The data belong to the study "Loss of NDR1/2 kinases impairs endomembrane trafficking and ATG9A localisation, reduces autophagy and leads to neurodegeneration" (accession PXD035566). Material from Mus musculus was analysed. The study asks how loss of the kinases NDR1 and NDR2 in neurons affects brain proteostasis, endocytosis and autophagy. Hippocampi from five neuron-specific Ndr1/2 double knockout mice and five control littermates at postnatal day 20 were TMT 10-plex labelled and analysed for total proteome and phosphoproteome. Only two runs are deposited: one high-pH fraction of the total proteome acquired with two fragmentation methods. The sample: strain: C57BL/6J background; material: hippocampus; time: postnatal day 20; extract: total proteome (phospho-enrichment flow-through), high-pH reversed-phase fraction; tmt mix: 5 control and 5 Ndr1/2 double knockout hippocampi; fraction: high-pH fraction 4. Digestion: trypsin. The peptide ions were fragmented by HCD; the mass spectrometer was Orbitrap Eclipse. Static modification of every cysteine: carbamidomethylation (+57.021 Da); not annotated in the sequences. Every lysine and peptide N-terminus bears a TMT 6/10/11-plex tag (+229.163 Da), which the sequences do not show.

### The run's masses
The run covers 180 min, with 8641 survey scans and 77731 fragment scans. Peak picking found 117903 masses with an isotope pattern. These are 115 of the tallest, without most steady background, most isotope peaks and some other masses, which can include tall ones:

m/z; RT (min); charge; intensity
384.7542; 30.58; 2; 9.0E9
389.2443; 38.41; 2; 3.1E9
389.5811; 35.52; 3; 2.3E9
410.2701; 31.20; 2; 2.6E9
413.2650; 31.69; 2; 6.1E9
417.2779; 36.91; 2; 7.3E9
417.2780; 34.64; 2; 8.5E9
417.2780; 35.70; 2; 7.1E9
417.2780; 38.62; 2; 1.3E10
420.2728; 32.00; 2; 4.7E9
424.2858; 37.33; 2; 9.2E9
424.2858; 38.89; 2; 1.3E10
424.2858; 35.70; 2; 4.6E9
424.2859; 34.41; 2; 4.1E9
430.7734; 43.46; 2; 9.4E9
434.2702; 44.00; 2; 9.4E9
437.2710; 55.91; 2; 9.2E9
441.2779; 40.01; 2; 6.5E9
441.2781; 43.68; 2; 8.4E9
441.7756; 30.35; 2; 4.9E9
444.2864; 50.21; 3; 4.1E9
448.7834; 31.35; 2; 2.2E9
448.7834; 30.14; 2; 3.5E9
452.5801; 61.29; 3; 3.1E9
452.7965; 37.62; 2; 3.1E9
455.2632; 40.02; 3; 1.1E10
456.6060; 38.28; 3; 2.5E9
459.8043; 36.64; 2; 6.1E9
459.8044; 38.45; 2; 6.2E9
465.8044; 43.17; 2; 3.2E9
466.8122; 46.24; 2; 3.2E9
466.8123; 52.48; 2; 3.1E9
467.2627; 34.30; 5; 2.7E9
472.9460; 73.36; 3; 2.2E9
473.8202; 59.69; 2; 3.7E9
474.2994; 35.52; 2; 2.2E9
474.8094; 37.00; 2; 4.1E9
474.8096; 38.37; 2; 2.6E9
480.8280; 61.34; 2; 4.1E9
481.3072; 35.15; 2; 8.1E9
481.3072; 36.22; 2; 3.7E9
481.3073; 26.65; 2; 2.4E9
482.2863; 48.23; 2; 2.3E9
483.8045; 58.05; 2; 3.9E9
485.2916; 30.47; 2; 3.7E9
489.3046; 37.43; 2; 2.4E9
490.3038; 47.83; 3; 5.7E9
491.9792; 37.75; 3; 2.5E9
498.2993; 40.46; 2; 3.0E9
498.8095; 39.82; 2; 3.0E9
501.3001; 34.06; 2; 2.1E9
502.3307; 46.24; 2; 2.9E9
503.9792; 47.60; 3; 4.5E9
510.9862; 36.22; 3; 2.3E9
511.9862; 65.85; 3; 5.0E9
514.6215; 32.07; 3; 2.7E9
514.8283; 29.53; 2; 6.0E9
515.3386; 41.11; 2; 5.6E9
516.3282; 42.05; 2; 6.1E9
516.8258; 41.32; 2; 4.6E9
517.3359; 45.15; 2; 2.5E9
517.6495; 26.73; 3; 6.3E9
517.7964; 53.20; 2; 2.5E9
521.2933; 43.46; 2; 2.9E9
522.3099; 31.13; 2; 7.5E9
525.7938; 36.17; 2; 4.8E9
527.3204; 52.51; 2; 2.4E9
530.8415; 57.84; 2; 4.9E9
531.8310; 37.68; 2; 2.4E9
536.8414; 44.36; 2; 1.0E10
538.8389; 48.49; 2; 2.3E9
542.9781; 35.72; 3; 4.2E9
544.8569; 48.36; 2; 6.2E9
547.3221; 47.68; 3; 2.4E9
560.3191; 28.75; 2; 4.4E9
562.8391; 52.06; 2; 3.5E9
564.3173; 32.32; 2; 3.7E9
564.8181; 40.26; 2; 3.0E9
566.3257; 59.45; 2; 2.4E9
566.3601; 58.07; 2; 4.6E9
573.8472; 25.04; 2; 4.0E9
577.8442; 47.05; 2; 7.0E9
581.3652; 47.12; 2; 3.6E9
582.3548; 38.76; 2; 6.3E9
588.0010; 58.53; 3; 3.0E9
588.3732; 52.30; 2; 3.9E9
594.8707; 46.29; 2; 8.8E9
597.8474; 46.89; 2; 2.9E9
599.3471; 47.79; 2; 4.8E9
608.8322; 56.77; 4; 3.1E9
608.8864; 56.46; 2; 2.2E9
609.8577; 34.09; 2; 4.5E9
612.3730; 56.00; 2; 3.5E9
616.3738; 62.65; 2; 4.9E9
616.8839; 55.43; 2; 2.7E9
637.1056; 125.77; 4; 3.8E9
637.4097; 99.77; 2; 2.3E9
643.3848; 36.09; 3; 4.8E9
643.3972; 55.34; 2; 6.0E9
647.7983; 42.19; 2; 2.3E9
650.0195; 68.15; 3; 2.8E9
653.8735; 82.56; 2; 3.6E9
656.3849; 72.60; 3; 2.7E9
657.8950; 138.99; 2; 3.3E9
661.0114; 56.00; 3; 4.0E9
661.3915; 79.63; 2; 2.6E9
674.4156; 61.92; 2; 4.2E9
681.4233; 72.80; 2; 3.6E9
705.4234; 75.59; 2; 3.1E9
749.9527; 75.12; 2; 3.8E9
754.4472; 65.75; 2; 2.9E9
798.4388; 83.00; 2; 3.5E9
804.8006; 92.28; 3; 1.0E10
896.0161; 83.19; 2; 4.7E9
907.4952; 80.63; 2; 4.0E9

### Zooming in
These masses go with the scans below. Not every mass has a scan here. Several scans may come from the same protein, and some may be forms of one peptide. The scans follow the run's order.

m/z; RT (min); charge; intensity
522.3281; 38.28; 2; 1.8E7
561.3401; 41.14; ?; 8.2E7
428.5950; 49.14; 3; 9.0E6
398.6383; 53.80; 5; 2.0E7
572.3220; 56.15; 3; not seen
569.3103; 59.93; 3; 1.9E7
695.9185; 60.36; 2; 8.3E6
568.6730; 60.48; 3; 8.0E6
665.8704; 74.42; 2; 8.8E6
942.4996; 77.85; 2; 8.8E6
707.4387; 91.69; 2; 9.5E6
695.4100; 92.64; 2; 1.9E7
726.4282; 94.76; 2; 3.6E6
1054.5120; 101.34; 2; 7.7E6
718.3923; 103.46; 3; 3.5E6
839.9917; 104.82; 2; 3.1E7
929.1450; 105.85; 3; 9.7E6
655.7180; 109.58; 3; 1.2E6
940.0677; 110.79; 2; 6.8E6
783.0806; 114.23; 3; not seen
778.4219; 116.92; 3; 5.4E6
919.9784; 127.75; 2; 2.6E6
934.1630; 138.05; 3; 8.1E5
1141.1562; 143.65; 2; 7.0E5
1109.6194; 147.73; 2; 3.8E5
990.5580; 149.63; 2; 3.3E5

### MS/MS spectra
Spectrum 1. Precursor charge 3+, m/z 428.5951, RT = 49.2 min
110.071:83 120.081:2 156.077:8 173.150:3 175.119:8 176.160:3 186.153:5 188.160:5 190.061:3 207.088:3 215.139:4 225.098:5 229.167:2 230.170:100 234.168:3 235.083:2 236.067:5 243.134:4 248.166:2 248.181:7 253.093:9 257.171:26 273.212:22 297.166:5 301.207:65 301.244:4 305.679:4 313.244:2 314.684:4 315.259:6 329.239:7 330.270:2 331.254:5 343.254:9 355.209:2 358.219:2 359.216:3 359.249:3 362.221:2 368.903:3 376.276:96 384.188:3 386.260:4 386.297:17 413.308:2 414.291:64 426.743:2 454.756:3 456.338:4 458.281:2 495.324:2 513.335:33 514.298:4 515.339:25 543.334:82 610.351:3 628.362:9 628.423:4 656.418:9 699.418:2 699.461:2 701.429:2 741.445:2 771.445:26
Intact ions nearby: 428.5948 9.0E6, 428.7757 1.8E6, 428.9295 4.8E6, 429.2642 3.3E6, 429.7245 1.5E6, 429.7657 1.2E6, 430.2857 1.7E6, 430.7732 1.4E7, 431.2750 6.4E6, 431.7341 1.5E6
Peak assignments: immonium H (110.071); int. LE-28 (215.139); int. DH-28 (225.098); intact tag (230.170); int. LE (243.134); int. DH (253.093); y2^2 (257.171); a1 (273.212); b1 (301.207); y3-18^2 (305.679); y3^2 (314.684); y1-17 (359.249); y4-18^2 (362.221); y1 (376.276); a2 (386.297); b2 (414.291); y5-18^2 (426.743); b6^2 (454.756); y2-18 (495.324); y2 (513.335); a3 (515.339); b3 (543.334); y3-18 (610.351); y3 (628.362); a4 (628.423); b4 (656.418); y4 (741.445); b5 (771.445)
Ranking:
#1 ALELDHK: near certain

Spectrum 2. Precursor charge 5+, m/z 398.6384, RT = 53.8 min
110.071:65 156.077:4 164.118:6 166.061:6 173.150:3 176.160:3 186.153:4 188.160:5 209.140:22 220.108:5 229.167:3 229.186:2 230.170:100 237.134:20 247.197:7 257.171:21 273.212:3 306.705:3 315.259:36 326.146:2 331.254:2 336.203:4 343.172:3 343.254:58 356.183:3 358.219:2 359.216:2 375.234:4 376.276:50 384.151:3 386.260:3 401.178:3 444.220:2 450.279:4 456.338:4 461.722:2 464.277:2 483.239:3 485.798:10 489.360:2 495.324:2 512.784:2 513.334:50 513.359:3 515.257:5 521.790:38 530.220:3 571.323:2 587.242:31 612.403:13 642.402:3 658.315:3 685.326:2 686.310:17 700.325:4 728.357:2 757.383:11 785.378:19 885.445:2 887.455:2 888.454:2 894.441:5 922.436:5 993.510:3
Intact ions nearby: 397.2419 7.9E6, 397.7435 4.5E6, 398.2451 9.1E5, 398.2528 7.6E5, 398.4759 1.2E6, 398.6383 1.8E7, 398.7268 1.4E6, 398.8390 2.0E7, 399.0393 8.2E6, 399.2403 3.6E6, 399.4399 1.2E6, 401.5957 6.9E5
Peak assignments: immonium H (110.071); int. VH-28 (209.140); intact tag (230.170); int. VH (237.134); y2^2 (257.171); y3^2 (306.705); a1 (315.259); int. VVH (336.203); int. GER (343.172); b1 (343.254); y4^2 (375.234); y1 (376.276); int. RED (401.178); b2 (456.338); b6^2 (464.277); y2-18 (495.324); b7-18^2 (512.784); y2 (513.334); b3 (513.359); b7^2 (521.790); int. ERED (530.220); b8^2 (571.323); y3 (612.403); b4 (642.402)
Ranking:
#1 LLGEREDVVHVHK: near certain

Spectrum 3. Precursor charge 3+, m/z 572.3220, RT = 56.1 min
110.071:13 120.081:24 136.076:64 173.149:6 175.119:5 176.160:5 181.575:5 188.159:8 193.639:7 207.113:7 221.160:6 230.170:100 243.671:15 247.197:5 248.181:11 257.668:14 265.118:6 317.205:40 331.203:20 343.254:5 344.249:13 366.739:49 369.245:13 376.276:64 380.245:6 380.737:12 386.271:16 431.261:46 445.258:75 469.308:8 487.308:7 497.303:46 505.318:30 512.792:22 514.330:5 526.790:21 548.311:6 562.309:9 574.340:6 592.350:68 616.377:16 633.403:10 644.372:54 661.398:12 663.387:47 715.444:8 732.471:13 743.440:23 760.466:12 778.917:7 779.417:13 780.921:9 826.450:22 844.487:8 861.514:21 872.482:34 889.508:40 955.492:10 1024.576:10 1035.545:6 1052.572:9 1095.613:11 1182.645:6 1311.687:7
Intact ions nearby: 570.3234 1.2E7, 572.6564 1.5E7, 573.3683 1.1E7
Peak assignments: immonium F (120.081); immonium Y (136.076); b1^2 (193.639); intact tag (230.170); b2^2 (257.668); b3^2 (331.203); y1 (376.276); b4^2 (380.737); b1 (386.271); b5^2 (445.258); y2-18 (487.308); b2-17 (497.303); y2 (505.318); b2 (514.330); b6^2 (526.790); b7^2 (562.309); y3-18 (574.340); y3 (592.350); a3 (633.403); b3-17 (644.372); b3 (661.398); y4 (663.387); a4 (732.471); b4-17 (743.440); b4 (760.466); y5 (826.450); a5 (861.514); b5-17 (872.482); b5 (889.508); y6 (955.492); a6 (1024.576); b6-17 (1035.545); b6 (1052.572); y9-18 (1311.687)
Ranking:
#1 RQFVEYASEK: near certain

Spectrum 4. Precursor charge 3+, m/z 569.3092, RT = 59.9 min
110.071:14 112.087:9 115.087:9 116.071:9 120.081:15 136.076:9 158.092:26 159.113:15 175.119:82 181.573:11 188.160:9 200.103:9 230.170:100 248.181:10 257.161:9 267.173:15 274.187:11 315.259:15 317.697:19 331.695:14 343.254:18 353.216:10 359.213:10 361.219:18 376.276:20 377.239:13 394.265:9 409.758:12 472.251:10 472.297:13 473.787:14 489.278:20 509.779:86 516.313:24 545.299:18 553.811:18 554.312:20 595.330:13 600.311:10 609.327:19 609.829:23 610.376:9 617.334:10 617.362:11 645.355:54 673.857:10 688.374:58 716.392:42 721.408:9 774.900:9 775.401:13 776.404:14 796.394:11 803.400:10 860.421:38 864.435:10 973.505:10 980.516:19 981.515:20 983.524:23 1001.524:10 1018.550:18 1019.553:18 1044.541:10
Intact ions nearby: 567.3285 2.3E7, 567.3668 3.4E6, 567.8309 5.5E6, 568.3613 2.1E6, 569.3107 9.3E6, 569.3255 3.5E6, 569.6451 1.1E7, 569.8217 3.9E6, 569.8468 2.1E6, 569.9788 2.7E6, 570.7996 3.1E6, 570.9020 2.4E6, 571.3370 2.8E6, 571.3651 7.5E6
Peak assignments: immonium R-17 (112.087); immonium F (120.081); y1-17 (158.092); y1 (175.119); int. AQ (200.103); intact tag (230.170); y2-17 (257.161); b2^2 (267.173); y2 (274.187); b3^2 (331.695); y3 (361.219); b1 (377.239); y4-17 (472.251); y4 (489.278); b7^2 (509.779); b2-17 (516.313); b8^2 (545.299); y5-17 (600.311); b9^2 (609.327); b9^2 iso1 (609.829); y5 (617.334); b3-17 (645.355); y6 (688.374); b4-17 (716.392); y7 (803.400); y8 (860.421); y9 (973.505); b7-17 (1001.524); b7 (1018.550); b7 iso1 (1019.553); y10 (1044.541)
Ranking:
#1 FREALGDAQQSVR: near certain

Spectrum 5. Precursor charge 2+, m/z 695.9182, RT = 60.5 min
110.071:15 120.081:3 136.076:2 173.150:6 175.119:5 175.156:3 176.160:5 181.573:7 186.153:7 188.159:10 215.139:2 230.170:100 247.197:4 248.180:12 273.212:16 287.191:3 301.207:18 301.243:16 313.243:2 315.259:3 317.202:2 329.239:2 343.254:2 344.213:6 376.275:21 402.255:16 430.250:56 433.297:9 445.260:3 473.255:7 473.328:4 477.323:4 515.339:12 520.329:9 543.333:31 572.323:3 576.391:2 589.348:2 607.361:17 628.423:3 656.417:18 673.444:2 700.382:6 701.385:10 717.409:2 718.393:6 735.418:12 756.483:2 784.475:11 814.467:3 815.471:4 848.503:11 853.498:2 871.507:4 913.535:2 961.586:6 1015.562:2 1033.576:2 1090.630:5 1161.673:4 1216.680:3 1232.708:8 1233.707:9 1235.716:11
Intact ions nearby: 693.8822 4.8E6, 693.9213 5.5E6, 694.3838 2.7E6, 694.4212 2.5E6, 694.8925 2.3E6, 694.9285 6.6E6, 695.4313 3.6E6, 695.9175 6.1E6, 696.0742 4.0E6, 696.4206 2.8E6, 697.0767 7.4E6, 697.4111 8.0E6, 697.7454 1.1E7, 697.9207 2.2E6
Peak assignments: intact tag (230.170); a1 (273.212); b1 (301.207); y1 (376.275); a2 (402.255); b2 (430.250); y2 (433.297); a3 (515.339); y3 (520.329); b3 (543.333); y4-18 (589.348); y4 (607.361); a4 (628.423); b4 (656.417); y5-18 (717.409); y5-17 (718.393); y5 (735.418); a5 (756.483); b5 (784.475); y6 (848.503); b6-18 (853.498); b6 (871.507); y7 (961.586); b8 (1015.562); y8 (1090.630)
Ranking:
#1 AEILQSSGK: near certain

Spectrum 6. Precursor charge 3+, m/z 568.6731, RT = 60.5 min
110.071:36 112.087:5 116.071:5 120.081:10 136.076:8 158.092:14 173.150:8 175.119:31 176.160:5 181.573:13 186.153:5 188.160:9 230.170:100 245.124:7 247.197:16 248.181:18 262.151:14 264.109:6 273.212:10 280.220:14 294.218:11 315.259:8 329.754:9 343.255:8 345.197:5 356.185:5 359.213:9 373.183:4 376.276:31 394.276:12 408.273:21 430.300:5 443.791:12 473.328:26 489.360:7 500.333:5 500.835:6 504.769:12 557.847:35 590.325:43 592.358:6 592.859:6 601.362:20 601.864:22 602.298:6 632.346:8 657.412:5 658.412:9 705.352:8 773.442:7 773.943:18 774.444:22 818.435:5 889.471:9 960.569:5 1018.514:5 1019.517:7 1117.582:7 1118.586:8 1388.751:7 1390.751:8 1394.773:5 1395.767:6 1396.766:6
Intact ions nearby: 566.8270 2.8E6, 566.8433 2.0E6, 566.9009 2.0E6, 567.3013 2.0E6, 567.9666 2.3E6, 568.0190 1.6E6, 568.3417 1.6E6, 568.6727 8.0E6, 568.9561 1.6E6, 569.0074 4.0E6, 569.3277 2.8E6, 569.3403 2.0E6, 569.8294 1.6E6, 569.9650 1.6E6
Peak assignments: immonium R-17 (112.087); y1-17 (158.092); y1 (175.119); intact tag (230.170); y2-17 (245.124); y2 (262.151); b1^2 (294.218); y3-17 (373.183); b3^2 (408.273); b4^2 (443.791); b5^2 (500.333); b5^2 iso1 (500.835); b6^2 (557.847); y5 (590.325); b7-18^2 (592.358); b7-18^2 iso1 (592.859); b7^2 (601.362); b7^2 iso1 (601.864); y6 (705.352); y7 (818.435); y8 (889.471); y9 (1018.514); y10 (1117.582); y10 iso1 (1118.586)
Ranking:
#1 KVEALDSLQSR: near certain

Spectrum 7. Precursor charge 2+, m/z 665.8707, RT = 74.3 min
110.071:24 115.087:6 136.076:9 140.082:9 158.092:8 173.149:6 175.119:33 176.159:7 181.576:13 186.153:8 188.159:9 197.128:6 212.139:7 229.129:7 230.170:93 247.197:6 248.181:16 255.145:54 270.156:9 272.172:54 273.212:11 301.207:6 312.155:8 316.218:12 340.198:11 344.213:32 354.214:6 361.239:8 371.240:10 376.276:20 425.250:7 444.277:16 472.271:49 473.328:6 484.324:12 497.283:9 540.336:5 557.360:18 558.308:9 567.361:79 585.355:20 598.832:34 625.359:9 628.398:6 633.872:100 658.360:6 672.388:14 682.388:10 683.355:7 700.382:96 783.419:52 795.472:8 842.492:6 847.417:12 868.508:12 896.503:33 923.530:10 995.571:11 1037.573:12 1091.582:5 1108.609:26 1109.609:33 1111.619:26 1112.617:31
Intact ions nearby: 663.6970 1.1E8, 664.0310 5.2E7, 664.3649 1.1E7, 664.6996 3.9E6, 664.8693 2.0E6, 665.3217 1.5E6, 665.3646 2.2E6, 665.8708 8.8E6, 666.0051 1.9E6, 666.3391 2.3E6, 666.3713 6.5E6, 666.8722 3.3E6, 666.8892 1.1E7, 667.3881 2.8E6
Peak assignments: y1-17 (158.092); y1 (175.119); intact tag (230.170); y2-17 (255.145); y2 (272.172); a1 (316.218); b1 (344.213); y3-17 (354.214); y3 (371.240); a2 (444.277); b2 (472.271); y4 (484.324); a3 (557.360); y5-64 (567.361); b3 (585.355); precursor-64^2 (633.872); a4 (672.388); y6-64 (682.388); b4-17 (683.355); b4 (700.382); b5-64 (783.419); y7-64 (795.472); b5 (847.417); b6-64 (896.503); y8-64 (923.530); b7-64 (995.571)
Ranking:
#1 NQIDM(+15.99)LVPR: near certain

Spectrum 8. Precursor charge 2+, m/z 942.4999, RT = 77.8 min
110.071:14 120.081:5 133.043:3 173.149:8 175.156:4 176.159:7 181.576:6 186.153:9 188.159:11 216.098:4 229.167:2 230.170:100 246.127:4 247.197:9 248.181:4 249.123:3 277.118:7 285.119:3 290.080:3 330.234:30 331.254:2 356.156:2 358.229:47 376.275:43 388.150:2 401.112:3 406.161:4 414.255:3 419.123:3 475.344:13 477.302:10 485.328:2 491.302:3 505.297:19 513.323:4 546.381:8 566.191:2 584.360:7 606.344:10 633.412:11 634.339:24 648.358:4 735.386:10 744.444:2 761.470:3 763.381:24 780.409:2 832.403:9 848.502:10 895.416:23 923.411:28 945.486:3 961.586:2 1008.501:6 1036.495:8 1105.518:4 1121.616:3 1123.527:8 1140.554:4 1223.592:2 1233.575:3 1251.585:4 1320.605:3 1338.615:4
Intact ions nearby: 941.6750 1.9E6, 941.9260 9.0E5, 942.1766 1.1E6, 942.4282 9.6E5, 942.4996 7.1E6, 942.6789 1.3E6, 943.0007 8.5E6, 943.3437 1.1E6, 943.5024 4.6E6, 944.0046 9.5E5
Peak assignments: immonium F (120.081); immonium C(cam) (133.043); int. SQ (216.098); intact tag (230.170); int. FE-28 (249.123); int. FE (277.118); int. EC (290.080); a1 (330.234); b1 (358.229); y1 (376.275); int. FEE-18 (388.150); int. EEC-18 (401.112); int. FEE (406.161); int. EEC (419.123); y2 (475.344); a2 (477.302); b2 (505.297); y3 (546.381); int. FEEC (566.191); a3 (606.344); y4 (633.412); b3 (634.339); a4 (735.386); y5-17 (744.444); y5 (761.470); b4 (763.381); y6 (848.502); a5 (895.416); b5 (923.411); y7 (961.586); a6 (1008.501); b6 (1036.495); b7-18 (1105.518); y8 (1121.616); b7 (1123.527); a8 (1223.592); b8-18 (1233.575); b8 (1251.585); b9-18 (1320.605); b9 (1338.615)
Ranking:
#1 QFEECISQSAVK: near certain

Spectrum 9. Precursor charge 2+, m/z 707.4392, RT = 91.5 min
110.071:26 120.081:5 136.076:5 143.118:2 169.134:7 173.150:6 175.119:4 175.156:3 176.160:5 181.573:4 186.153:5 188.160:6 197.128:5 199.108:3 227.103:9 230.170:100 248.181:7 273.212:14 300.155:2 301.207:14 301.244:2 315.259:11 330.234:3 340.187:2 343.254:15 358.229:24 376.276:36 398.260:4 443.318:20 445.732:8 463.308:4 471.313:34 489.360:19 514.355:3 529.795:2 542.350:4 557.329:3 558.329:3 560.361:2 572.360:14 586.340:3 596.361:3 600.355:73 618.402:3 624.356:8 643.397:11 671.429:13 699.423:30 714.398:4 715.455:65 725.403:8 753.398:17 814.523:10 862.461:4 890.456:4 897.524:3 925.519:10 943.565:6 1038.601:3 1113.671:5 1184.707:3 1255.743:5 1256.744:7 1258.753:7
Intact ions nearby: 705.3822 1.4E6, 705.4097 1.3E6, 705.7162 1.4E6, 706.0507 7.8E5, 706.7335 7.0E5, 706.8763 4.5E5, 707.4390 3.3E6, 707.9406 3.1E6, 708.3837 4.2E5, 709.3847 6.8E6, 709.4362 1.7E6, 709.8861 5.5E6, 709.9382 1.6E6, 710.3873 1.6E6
Peak assignments: int. VP-28 (169.134); int. VP (197.128); int. PE-28 (199.108); int. PE (227.103); intact tag (230.170); a1 (273.212); int. GIE (300.155); b1 (301.207); a2 (330.234); int. PEI (340.187); b2 (358.229); y1 (376.276); a3 (443.318); b3 (471.313); y2 (489.360); a4 (572.360); b4 (600.355); y3 (618.402); a5 (671.429); b5 (699.423); y4 (715.455); y5 (814.523); a7 (897.524); b7 (925.519); y6 (943.565); b8 (1038.601); y8 (1113.671)
Ranking:
#1 AGIEVPEIK: near certain

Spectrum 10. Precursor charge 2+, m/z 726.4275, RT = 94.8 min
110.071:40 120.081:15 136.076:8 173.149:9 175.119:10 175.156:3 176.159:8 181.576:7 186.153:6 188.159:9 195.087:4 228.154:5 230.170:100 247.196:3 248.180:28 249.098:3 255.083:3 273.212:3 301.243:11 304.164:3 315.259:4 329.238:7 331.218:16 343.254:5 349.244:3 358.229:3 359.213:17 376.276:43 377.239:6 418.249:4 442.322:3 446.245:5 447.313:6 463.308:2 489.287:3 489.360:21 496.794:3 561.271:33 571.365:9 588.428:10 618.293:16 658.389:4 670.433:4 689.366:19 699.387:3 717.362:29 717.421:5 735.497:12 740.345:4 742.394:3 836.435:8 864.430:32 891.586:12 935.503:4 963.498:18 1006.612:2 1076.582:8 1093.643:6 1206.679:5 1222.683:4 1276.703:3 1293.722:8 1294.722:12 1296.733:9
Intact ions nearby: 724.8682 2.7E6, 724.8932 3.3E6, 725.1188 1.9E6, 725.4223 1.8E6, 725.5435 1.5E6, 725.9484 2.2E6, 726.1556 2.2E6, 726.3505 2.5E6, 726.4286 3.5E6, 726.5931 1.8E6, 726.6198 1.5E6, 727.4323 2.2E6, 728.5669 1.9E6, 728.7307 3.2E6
Peak assignments: immonium F (120.081); intact tag (230.170); int. GVF (304.164); a1 (331.218); b1 (359.213); y1 (376.276); a2 (418.249); b2 (446.245); y2 (489.360); b3 (561.271); y3 (588.428); b4 (618.293); a5 (689.366); b5 (717.362); precursor-18^2 (717.421); y4 (735.497); a6 (836.435); b6 (864.430); y6 (891.586); a7 (935.503); b7 (963.498); y7 (1006.612); b8 (1076.582); y8 (1093.643)
Ranking:
#1 ESDGVFVLK: near certain

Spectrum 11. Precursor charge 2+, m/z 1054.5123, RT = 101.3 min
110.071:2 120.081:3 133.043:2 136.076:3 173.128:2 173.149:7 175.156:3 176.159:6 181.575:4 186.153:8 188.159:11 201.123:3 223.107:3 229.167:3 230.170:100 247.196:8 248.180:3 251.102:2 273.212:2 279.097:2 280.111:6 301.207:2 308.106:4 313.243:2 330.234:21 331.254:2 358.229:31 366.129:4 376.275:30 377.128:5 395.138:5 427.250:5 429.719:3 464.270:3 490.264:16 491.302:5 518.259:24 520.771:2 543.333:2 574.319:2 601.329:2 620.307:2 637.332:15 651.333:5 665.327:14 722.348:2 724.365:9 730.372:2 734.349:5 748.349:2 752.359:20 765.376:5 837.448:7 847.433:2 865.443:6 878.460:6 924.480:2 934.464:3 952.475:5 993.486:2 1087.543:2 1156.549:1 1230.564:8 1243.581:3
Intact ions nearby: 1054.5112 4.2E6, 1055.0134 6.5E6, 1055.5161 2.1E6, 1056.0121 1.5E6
Peak assignments: immonium F (120.081); immonium C(cam) (133.043); immonium Y (136.076); int. SL-28 (173.128); int. SL (201.123); int. SY-28 (223.107); intact tag (230.170); int. SY (251.102); int. YD (279.097); int. CF-28 (280.111); int. CF (308.106); a1 (330.234); b1 (358.229); int. SYD (366.129); y1 (376.275); int. CFS-18 (377.128); int. CFS (395.138); a2 (490.264); y2 (491.302); b2 (518.259); a3 (637.332); y3 (651.333); b3 (665.327); y10^2 (722.348); a4 (724.365); b4-18 (734.349); y4-17 (748.349); b4 (752.359); y4 (765.376); a5 (837.448); b5-18 (847.433); b5 (865.443); y5 (878.460); a6 (924.480); b6-18 (934.464); b6 (952.475); y6 (993.486); y7 (1156.549); b8 (1230.564); y8 (1243.581)
Ranking:
#1 QCFSLSYDLNCDK: near certain

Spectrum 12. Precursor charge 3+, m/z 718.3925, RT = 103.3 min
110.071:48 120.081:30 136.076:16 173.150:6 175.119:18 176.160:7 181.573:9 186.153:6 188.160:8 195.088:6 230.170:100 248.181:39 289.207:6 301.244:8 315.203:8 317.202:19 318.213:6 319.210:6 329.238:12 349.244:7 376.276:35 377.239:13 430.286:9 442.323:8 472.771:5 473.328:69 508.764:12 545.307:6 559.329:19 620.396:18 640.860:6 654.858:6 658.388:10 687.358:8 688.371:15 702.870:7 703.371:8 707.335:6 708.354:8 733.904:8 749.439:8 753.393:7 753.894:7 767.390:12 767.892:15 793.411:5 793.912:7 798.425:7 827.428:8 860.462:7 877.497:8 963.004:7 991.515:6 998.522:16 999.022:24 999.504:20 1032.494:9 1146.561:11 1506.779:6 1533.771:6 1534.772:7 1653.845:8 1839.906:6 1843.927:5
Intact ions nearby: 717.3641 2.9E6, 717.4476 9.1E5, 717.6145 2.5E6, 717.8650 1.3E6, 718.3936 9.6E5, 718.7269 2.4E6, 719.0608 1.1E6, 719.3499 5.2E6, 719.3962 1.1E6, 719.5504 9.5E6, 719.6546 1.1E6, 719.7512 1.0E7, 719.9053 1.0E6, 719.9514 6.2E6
Peak assignments: immonium F (120.081); intact tag (230.170); a1 (289.207); b1 (317.202); y1 (376.276); b2 (430.286); y2 (473.328); b7^2 (508.764); b3 (559.329); y3 (620.396); b4 (688.371); b10^2 (702.870); b10^2 iso1 (703.371); y4 (749.439); b11^2 (767.390); b11^2 iso1 (767.892); y5 (877.497); b8-17 (1146.561); b11 (1533.771); b11 iso1 (1534.772)
Ranking:
#1 SLEEGRDFIQEFPK: near certain

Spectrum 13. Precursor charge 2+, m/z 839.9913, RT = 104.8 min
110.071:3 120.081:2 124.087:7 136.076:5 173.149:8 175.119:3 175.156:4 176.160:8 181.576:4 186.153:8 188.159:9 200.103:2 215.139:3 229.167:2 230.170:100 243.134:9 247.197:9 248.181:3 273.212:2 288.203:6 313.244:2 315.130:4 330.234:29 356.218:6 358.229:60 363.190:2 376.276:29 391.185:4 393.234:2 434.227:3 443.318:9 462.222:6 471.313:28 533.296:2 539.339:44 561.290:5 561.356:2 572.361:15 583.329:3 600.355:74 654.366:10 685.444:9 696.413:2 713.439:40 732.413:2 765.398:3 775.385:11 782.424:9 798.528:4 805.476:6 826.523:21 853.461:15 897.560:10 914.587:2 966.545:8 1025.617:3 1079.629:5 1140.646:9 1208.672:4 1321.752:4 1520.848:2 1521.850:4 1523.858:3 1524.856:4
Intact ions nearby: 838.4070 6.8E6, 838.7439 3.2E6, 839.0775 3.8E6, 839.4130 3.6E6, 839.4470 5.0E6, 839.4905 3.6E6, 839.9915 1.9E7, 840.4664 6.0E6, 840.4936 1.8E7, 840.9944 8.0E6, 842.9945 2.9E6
Peak assignments: immonium Y (136.076); int. AQ (200.103); int. LE-28 (215.139); intact tag (230.170); int. LE (243.134); int. AQD (315.130); a1 (330.234); int. LEL (356.218); b1 (358.229); y1 (376.276); a2 (443.318); b2 (471.313); y2 (539.339); a3 (572.361); b3-17 (583.329); b3 (600.355); y3 (654.366); a4 (685.444); b4-17 (696.413); b4 (713.439); y4-17 (765.398); y4 (782.424); a5 (798.528); b5 (826.523); y5 (853.461); b6 (897.560); y6 (966.545); b7 (1025.617); y7 (1079.629); b8 (1140.646); y8 (1208.672); y9 (1321.752)
Ranking:
#1 QLELLAQDYK: near certain

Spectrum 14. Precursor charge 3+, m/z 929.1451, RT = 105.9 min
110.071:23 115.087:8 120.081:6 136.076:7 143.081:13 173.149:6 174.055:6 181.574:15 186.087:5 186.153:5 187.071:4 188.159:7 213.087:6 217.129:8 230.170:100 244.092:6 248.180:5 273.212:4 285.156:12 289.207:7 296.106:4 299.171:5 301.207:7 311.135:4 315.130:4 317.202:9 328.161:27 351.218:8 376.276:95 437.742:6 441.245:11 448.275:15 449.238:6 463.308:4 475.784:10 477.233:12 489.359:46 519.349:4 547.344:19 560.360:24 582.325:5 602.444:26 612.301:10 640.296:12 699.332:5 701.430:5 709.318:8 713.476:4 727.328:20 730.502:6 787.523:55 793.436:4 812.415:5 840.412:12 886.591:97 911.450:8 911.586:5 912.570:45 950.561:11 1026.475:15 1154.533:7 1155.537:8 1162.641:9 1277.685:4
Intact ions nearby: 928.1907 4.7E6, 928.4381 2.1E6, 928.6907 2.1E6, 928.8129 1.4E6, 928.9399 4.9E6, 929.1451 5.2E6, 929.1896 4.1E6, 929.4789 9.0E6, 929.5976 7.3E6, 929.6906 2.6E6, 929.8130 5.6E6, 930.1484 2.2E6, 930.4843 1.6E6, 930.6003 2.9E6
Peak assignments: immonium F (120.081); immonium Y (136.076); intact tag (230.170); a1 (289.207); int. ADQ (315.130); b1 (317.202); y1 (376.276); a2 (449.238); y2 (463.308); y6^2 (475.784); b2 (477.233); y3 (560.360); a3 (612.301); b3 (640.296); a4 (699.332); b4-18 (709.318); b4 (727.328); a5 (812.415); b5 (840.412); b6 (911.450); y6 (950.561); b7 (1026.475); b8 (1154.533); b8 iso1 (1155.537); y8 (1162.641)
Ranking:
#1 SCYSLADQLELNPDFSRPSK: near certain

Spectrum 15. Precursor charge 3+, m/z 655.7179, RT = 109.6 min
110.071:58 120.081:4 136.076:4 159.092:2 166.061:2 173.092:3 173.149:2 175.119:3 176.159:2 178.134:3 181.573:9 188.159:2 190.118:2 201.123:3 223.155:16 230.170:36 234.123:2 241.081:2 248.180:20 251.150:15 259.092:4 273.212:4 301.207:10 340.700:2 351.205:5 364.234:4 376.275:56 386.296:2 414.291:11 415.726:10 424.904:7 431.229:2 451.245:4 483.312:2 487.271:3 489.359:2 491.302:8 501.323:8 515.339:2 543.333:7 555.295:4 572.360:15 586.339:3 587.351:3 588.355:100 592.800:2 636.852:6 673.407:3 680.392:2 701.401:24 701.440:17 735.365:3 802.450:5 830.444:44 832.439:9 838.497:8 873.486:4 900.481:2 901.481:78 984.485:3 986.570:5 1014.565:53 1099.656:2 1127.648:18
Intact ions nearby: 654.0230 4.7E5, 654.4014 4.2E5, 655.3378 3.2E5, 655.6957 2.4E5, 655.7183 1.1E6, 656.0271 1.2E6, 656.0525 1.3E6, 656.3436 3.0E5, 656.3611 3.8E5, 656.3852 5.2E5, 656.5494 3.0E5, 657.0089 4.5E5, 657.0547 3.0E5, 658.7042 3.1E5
Peak assignments: immonium H (110.071); int. LS (201.123); int. IH-28 (223.155); intact tag (230.170); int. EE-18 (241.081); int. IH (251.150); int. EE (259.092); a1 (273.212); b1 (301.207); int. LIH (364.234); y1 (376.275); a2 (386.296); b2 (414.291); b3-18 (483.312); y2 (491.302); b3 (501.323); b4 (572.360); y3 (588.355); a5 (673.407); b11-18^2 (680.392); b5 (701.401); y4 (701.440); a6 (802.450); b6 (830.444); y5 (838.497); a7 (873.486); b7 (901.481); a8 (986.570); b8 (1014.565); a9 (1099.656); b9 (1127.648)
Ranking:
#1 ALSAEEALIHLPDK: near certain

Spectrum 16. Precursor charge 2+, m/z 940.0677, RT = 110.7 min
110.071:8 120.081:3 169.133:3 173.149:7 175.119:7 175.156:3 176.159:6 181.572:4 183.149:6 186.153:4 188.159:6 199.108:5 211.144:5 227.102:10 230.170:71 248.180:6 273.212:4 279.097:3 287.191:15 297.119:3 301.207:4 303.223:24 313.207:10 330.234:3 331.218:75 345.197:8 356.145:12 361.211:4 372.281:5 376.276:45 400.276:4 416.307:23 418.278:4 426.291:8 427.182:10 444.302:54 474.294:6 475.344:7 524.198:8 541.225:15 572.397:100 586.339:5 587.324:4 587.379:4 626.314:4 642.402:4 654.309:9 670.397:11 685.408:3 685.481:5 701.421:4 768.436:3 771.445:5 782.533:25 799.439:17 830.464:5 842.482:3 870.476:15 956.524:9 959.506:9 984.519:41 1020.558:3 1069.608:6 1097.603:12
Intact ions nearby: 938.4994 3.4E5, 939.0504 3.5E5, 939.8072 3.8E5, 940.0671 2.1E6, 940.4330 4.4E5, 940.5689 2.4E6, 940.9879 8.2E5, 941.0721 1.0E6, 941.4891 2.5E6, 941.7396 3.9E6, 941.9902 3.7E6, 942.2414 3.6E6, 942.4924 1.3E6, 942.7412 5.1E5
Peak assignments: int. IP-28 (183.149); int. PE-28 (199.108); int. IP (211.144); int. PE (227.102); intact tag (230.170); a1 (303.223); b1 (331.218); int. PEE (356.145); y1 (376.276); a2 (416.307); b2-18 (426.291); int. PEEA (427.182); b2 (444.302); y2 (475.344); int. PEEAN (541.225); y3 (572.397); a4 (642.402); int. PEEANI (654.309); b4 (670.397); y4 (685.481); a5 (771.445); y5 (782.533); b5 (799.439); a6 (842.482); b6 (870.476); a7 (956.524); b7 (984.519); a8 (1069.608); b8 (1097.603)
Ranking:
#1 TIPEEANIPIPVK: near certain

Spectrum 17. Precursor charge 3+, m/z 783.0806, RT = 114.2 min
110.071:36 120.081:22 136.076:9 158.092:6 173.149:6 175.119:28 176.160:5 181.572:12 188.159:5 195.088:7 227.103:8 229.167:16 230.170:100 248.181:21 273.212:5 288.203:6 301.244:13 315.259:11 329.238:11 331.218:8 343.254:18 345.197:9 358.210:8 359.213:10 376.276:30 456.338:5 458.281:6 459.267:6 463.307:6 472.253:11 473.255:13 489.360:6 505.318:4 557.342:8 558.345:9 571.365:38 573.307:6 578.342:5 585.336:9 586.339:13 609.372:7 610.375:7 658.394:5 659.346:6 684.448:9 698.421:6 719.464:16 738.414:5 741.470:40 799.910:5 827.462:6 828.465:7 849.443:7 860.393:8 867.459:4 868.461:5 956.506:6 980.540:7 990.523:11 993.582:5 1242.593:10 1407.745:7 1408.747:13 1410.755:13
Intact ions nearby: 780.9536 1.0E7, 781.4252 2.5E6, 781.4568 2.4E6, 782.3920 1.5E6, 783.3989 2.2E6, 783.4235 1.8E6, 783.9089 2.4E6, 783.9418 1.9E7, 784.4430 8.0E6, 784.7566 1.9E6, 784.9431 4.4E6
Peak assignments: no assignments
Ranking: unknown

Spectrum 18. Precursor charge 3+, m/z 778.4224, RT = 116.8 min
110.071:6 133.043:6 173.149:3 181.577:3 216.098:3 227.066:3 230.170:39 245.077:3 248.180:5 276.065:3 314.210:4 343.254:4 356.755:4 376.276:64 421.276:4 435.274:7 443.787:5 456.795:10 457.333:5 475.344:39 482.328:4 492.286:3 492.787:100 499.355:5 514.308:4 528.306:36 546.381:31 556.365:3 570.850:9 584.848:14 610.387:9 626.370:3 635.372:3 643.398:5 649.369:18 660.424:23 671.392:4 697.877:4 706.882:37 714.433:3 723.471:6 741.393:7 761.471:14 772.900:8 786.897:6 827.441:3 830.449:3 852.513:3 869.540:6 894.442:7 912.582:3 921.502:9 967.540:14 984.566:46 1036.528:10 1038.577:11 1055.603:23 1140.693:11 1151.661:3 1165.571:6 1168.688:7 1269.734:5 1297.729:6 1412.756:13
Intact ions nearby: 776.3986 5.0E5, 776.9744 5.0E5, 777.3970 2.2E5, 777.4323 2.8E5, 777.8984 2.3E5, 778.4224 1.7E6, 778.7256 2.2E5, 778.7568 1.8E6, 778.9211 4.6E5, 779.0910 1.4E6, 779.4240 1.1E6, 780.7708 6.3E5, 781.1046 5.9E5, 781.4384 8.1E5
Peak assignments: immonium C(cam) (133.043); int. TN (216.098); int. ED-18 (227.066); intact tag (230.170); int. ED (245.077); int. DC (276.065); b3^2 (314.210); b1 (343.254); y1 (376.276); b5^2 (435.274); y2-18 (457.333); y2 (475.344); b2-17 (482.328); b6^2 (492.787); b2 (499.355); b7^2 (528.306); y3 (546.381); b8^2 (584.848); b3-17 (610.387); y4-17 (643.398); b9^2 (649.369); y4 (660.424); b10-18^2 (697.877); b10^2 (706.882); b4-17 (723.471); y5 (761.471); b11^2 (786.897); b5-17 (852.513); b5 (869.540); b13^2 (894.442); y6 (921.502); b6-17 (967.540); b6 (984.566); y7 (1036.528); b7-17 (1038.577); b7 (1055.603); a8 (1140.693); b8-17 (1151.661); y8 (1165.571); b8 (1168.688); a9 (1269.734); b9 (1297.729); b10 (1412.756)
Ranking:
#1 LRQLEDAIEDCTNAVK: near certain

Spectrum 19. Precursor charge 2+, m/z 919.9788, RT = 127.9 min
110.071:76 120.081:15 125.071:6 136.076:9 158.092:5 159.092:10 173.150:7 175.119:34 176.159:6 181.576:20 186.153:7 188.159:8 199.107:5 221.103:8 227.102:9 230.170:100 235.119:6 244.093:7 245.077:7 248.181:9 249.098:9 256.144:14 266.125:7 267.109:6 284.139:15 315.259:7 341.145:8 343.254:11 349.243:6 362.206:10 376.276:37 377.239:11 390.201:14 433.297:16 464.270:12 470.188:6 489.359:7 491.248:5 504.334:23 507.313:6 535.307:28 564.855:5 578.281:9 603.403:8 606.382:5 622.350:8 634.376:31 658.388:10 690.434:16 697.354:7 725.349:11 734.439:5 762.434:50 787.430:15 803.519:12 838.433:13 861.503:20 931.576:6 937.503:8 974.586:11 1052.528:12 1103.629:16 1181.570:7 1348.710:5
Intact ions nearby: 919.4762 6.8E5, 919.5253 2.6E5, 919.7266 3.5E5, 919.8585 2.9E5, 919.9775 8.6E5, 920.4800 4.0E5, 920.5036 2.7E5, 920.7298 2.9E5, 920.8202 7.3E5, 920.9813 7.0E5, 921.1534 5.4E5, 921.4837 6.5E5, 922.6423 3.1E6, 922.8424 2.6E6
Peak assignments: immonium F (120.081); y1-17 (158.092); y1 (175.119); intact tag (230.170); a1 (362.206); b1 (390.201); b2 (491.248); b3 (578.281); y6 (658.388); a4 (697.354); b4 (725.349); y7 (787.430); b5 (838.433); b6 (937.503); b7 (1052.528); b8 (1181.570); y12 (1348.710)
Ranking:
#1 CTSFLVDELGVVDR: near certain

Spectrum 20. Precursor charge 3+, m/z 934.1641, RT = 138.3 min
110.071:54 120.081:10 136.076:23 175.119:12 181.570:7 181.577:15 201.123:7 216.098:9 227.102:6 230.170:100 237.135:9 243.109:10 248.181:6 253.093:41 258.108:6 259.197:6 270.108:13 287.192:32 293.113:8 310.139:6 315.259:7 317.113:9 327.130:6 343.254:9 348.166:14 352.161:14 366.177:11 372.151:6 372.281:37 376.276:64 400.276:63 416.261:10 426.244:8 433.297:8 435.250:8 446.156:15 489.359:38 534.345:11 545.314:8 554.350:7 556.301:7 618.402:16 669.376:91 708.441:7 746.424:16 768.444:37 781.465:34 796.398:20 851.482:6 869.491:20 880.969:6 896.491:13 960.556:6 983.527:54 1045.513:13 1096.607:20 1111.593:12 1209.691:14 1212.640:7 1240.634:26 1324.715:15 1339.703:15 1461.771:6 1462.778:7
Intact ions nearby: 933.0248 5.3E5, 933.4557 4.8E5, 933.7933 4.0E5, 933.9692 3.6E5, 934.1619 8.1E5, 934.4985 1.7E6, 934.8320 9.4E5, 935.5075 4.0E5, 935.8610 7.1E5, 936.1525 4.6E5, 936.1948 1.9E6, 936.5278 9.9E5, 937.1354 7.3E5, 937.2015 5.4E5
Peak assignments: immonium H (110.071); immonium Y (136.076); int. VT (201.123); int. TN (216.098); intact tag (230.170); int. VH (237.135); int. NQ (243.109); int. HD (253.093); int. QE (258.108); a1 (259.197); int. PGD (270.108); b1 (287.192); int. YE (293.113); int. EVH-18 (348.166); int. VHD (352.161); int. EVH (366.177); int. NQE (372.151); a2 (372.281); y1 (376.276); b2 (400.276); y2 (489.359); b4 (554.350); y3 (618.402); b5 (669.376); b6 (768.444); y4 (781.465); b13^2 (796.398); b7-18 (851.482); b7 (869.491); y5 (896.491); b8 (983.527); y7 (1096.607); b9 (1111.593); y8 (1209.691); a10 (1212.640); b10 (1240.634); y9 (1324.715); b11 (1339.703); y10 (1461.771); y10 iso1 (1462.778)
Ranking:
#1 GLPGDVTNQEVHDLLSDYELK: near certain

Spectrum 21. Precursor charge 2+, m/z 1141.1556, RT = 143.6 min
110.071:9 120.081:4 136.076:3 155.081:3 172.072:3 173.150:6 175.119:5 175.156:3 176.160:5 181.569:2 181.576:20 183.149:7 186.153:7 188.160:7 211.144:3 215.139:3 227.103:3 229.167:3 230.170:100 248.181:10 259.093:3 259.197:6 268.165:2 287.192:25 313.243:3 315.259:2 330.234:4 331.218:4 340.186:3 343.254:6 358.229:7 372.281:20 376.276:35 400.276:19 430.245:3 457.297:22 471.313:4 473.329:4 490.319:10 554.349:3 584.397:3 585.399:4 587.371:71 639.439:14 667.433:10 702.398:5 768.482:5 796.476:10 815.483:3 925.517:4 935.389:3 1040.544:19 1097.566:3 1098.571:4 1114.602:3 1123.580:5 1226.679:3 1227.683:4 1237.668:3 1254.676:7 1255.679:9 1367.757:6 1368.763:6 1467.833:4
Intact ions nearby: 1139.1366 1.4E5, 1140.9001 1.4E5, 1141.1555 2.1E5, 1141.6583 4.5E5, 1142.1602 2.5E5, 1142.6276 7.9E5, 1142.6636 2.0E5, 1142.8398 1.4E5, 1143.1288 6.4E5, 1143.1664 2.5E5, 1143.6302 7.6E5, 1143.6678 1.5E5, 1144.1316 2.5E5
Peak assignments: int. GP (155.081); int. PI-28 (183.149); int. PI (211.144); int. TI (215.139); intact tag (230.170); int. EE (259.093); a1 (259.197); int. LGP (268.165); b1 (287.192); int. PIE (340.186); a2 (372.281); y1 (376.276); b2 (400.276); b3 (457.297); y2 (490.319); b4 (554.349); y3 (587.371); a5 (639.439); b5 (667.433); y4 (702.398); a6 (768.482); b6 (796.476); y5 (815.483); b7 (925.517); b8 (1040.544); b9-18 (1123.580); a10 (1226.679); a10 iso1 (1227.683); b10 (1254.676); b10 iso1 (1255.679); b11 (1367.757); b11 iso1 (1368.763); y11-18 (1467.833)
Ranking:
#1 GLGPIEEDTILVIDPNK: near certain

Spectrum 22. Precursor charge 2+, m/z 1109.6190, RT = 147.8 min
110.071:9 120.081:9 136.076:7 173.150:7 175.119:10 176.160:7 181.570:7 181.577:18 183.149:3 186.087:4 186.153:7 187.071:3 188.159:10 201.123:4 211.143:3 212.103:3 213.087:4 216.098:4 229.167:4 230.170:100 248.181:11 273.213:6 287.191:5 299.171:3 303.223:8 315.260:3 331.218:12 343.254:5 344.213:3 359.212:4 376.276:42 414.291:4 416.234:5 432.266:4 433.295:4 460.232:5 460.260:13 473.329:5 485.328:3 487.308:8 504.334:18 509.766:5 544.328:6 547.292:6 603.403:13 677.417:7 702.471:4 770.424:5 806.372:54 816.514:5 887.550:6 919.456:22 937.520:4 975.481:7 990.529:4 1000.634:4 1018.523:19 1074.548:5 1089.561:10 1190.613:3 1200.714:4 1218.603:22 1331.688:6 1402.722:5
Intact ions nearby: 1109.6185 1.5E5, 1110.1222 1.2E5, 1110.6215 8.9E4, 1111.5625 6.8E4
Peak assignments: int. AN (186.087); intact tag (230.170); int. IAN (299.171); a1 (303.223); b1 (331.218); y1 (376.276); a2 (432.266); b2 (460.260); y2-17 (487.308); y2 (504.334); b3 (547.292); y3 (603.403); y4 (702.471); b6 (806.372); y5 (816.514); y6 (887.550); b7 (919.456); a8 (990.529); y7 (1000.634); b8 (1018.523); b9 (1089.561); a10 (1190.613); y9 (1200.714); b10 (1218.603); b11 (1331.688); b12 (1402.722)
Ranking:
#1 TESGSDLVAEIANVVQK: near certain

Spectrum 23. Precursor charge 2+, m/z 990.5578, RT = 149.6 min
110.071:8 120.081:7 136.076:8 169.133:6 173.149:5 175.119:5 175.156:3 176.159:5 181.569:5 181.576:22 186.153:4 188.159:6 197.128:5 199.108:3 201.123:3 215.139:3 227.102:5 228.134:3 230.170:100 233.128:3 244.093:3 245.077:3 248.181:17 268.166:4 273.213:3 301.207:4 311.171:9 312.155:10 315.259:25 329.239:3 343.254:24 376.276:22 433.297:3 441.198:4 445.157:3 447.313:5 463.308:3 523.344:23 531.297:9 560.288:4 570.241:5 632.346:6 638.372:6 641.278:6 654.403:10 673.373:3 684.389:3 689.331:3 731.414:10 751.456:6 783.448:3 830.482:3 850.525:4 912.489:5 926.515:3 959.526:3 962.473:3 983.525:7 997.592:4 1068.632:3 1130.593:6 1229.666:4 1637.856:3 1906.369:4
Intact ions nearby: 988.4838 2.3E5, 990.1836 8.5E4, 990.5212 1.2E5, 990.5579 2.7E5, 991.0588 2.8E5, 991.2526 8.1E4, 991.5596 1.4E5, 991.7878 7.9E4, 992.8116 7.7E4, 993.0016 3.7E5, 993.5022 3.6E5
Peak assignments: immonium F (120.081); intact tag (230.170); int. PVD (312.155); a1 (315.259); b1 (343.254); y1 (376.276); int. PVDE (441.198); int. DEEA (445.157); y2 (523.344); int. PVDEE (570.241); y3 (638.372); int. PVDEEA (641.278); b4 (654.403); y4 (751.456); b5 (783.448); y5 (850.525); b6 (912.489); b7 (983.525); y6 (997.592); y7 (1068.632); b8 (1130.593); b9 (1229.666); y12 (1637.856)
Ranking:
#1 LPVDEEAFVIDFK: near certain

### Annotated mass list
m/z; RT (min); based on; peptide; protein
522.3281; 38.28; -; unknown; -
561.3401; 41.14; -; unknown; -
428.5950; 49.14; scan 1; ALELDHK; Dnajc7
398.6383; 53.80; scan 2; LLGEREDVVHVHK; Pam
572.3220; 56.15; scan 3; RQFVEYASEK; Mfn2
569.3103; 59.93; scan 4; FREALGDAQQSVR; Dnajc7
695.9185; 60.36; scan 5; AEILQSSGK; Pam
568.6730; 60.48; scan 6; KVEALDSLQSR; Mfn2
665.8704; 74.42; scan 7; NQIDM(+15.99)LVPR; Mfn2
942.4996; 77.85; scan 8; QFEECISQSAVK; Mfn2
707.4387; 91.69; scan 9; AGIEVPEIK; Pam
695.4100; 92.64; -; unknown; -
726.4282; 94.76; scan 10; ESDGVFVLK; Igsf3
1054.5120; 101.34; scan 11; QCFSLSYDLNCDK; Mfn2
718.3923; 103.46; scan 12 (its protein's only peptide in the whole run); SLEEGRDFIQEFPK; Nubp2 (rests on one peptide)
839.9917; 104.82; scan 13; QLELLAQDYK; Mfn2
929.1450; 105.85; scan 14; SCYSLADQLELNPDFSRPSK; Agl
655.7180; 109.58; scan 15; ALSAEEALIHLPDK; Agl
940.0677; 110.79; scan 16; TIPEEANIPIPVK; Pam
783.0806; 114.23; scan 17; unknown; -
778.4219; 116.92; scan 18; LRQLEDAIEDCTNAVK; Dnajc7
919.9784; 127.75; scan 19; CTSFLVDELGVVDR; Mfn2
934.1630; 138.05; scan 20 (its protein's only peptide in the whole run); GLPGDVTNQEVHDLLSDYELK; Raver1 (rests on one peptide)
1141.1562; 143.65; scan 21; GLGPIEEDTILVIDPNK; Pam
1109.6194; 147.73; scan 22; TESGSDLVAEIANVVQK; Pam
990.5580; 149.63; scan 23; LPVDEEAFVIDFK; Pam

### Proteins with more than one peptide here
- Scans 1, 4 and 18: 3 peptides of DnaJ homolog subfamily C member 7 (Dnajc7, Q9QYI3). These scans cover residues 78-90, 122-128 and 307-322 of its 494 residues.
- Scans 2, 5, 9, 16, 21, 22 and 23: 7 peptides of Peptidyl-glycine alpha-amidating monooxygenase (Pam, P97467). These scans cover residues 85-97, 344-356, 401-413, 420-436, 553-578 and 826-834 of its 979 residues.
- Scans 3, 6, 7, 8, 11, 13 and 19: 7 peptides of Mitofusin-2 (Mfn2, Q80U63). These scans cover residues 281-294, 344-355, 407-416, 511-532, 663-672 and 720-730 of its 757 residues.
- Scans 14 and 15: 2 peptides of Glycogen debranching enzyme (Agl, F8VPN4). These scans cover residues 171-190 and 438-451 of its 1532 residues.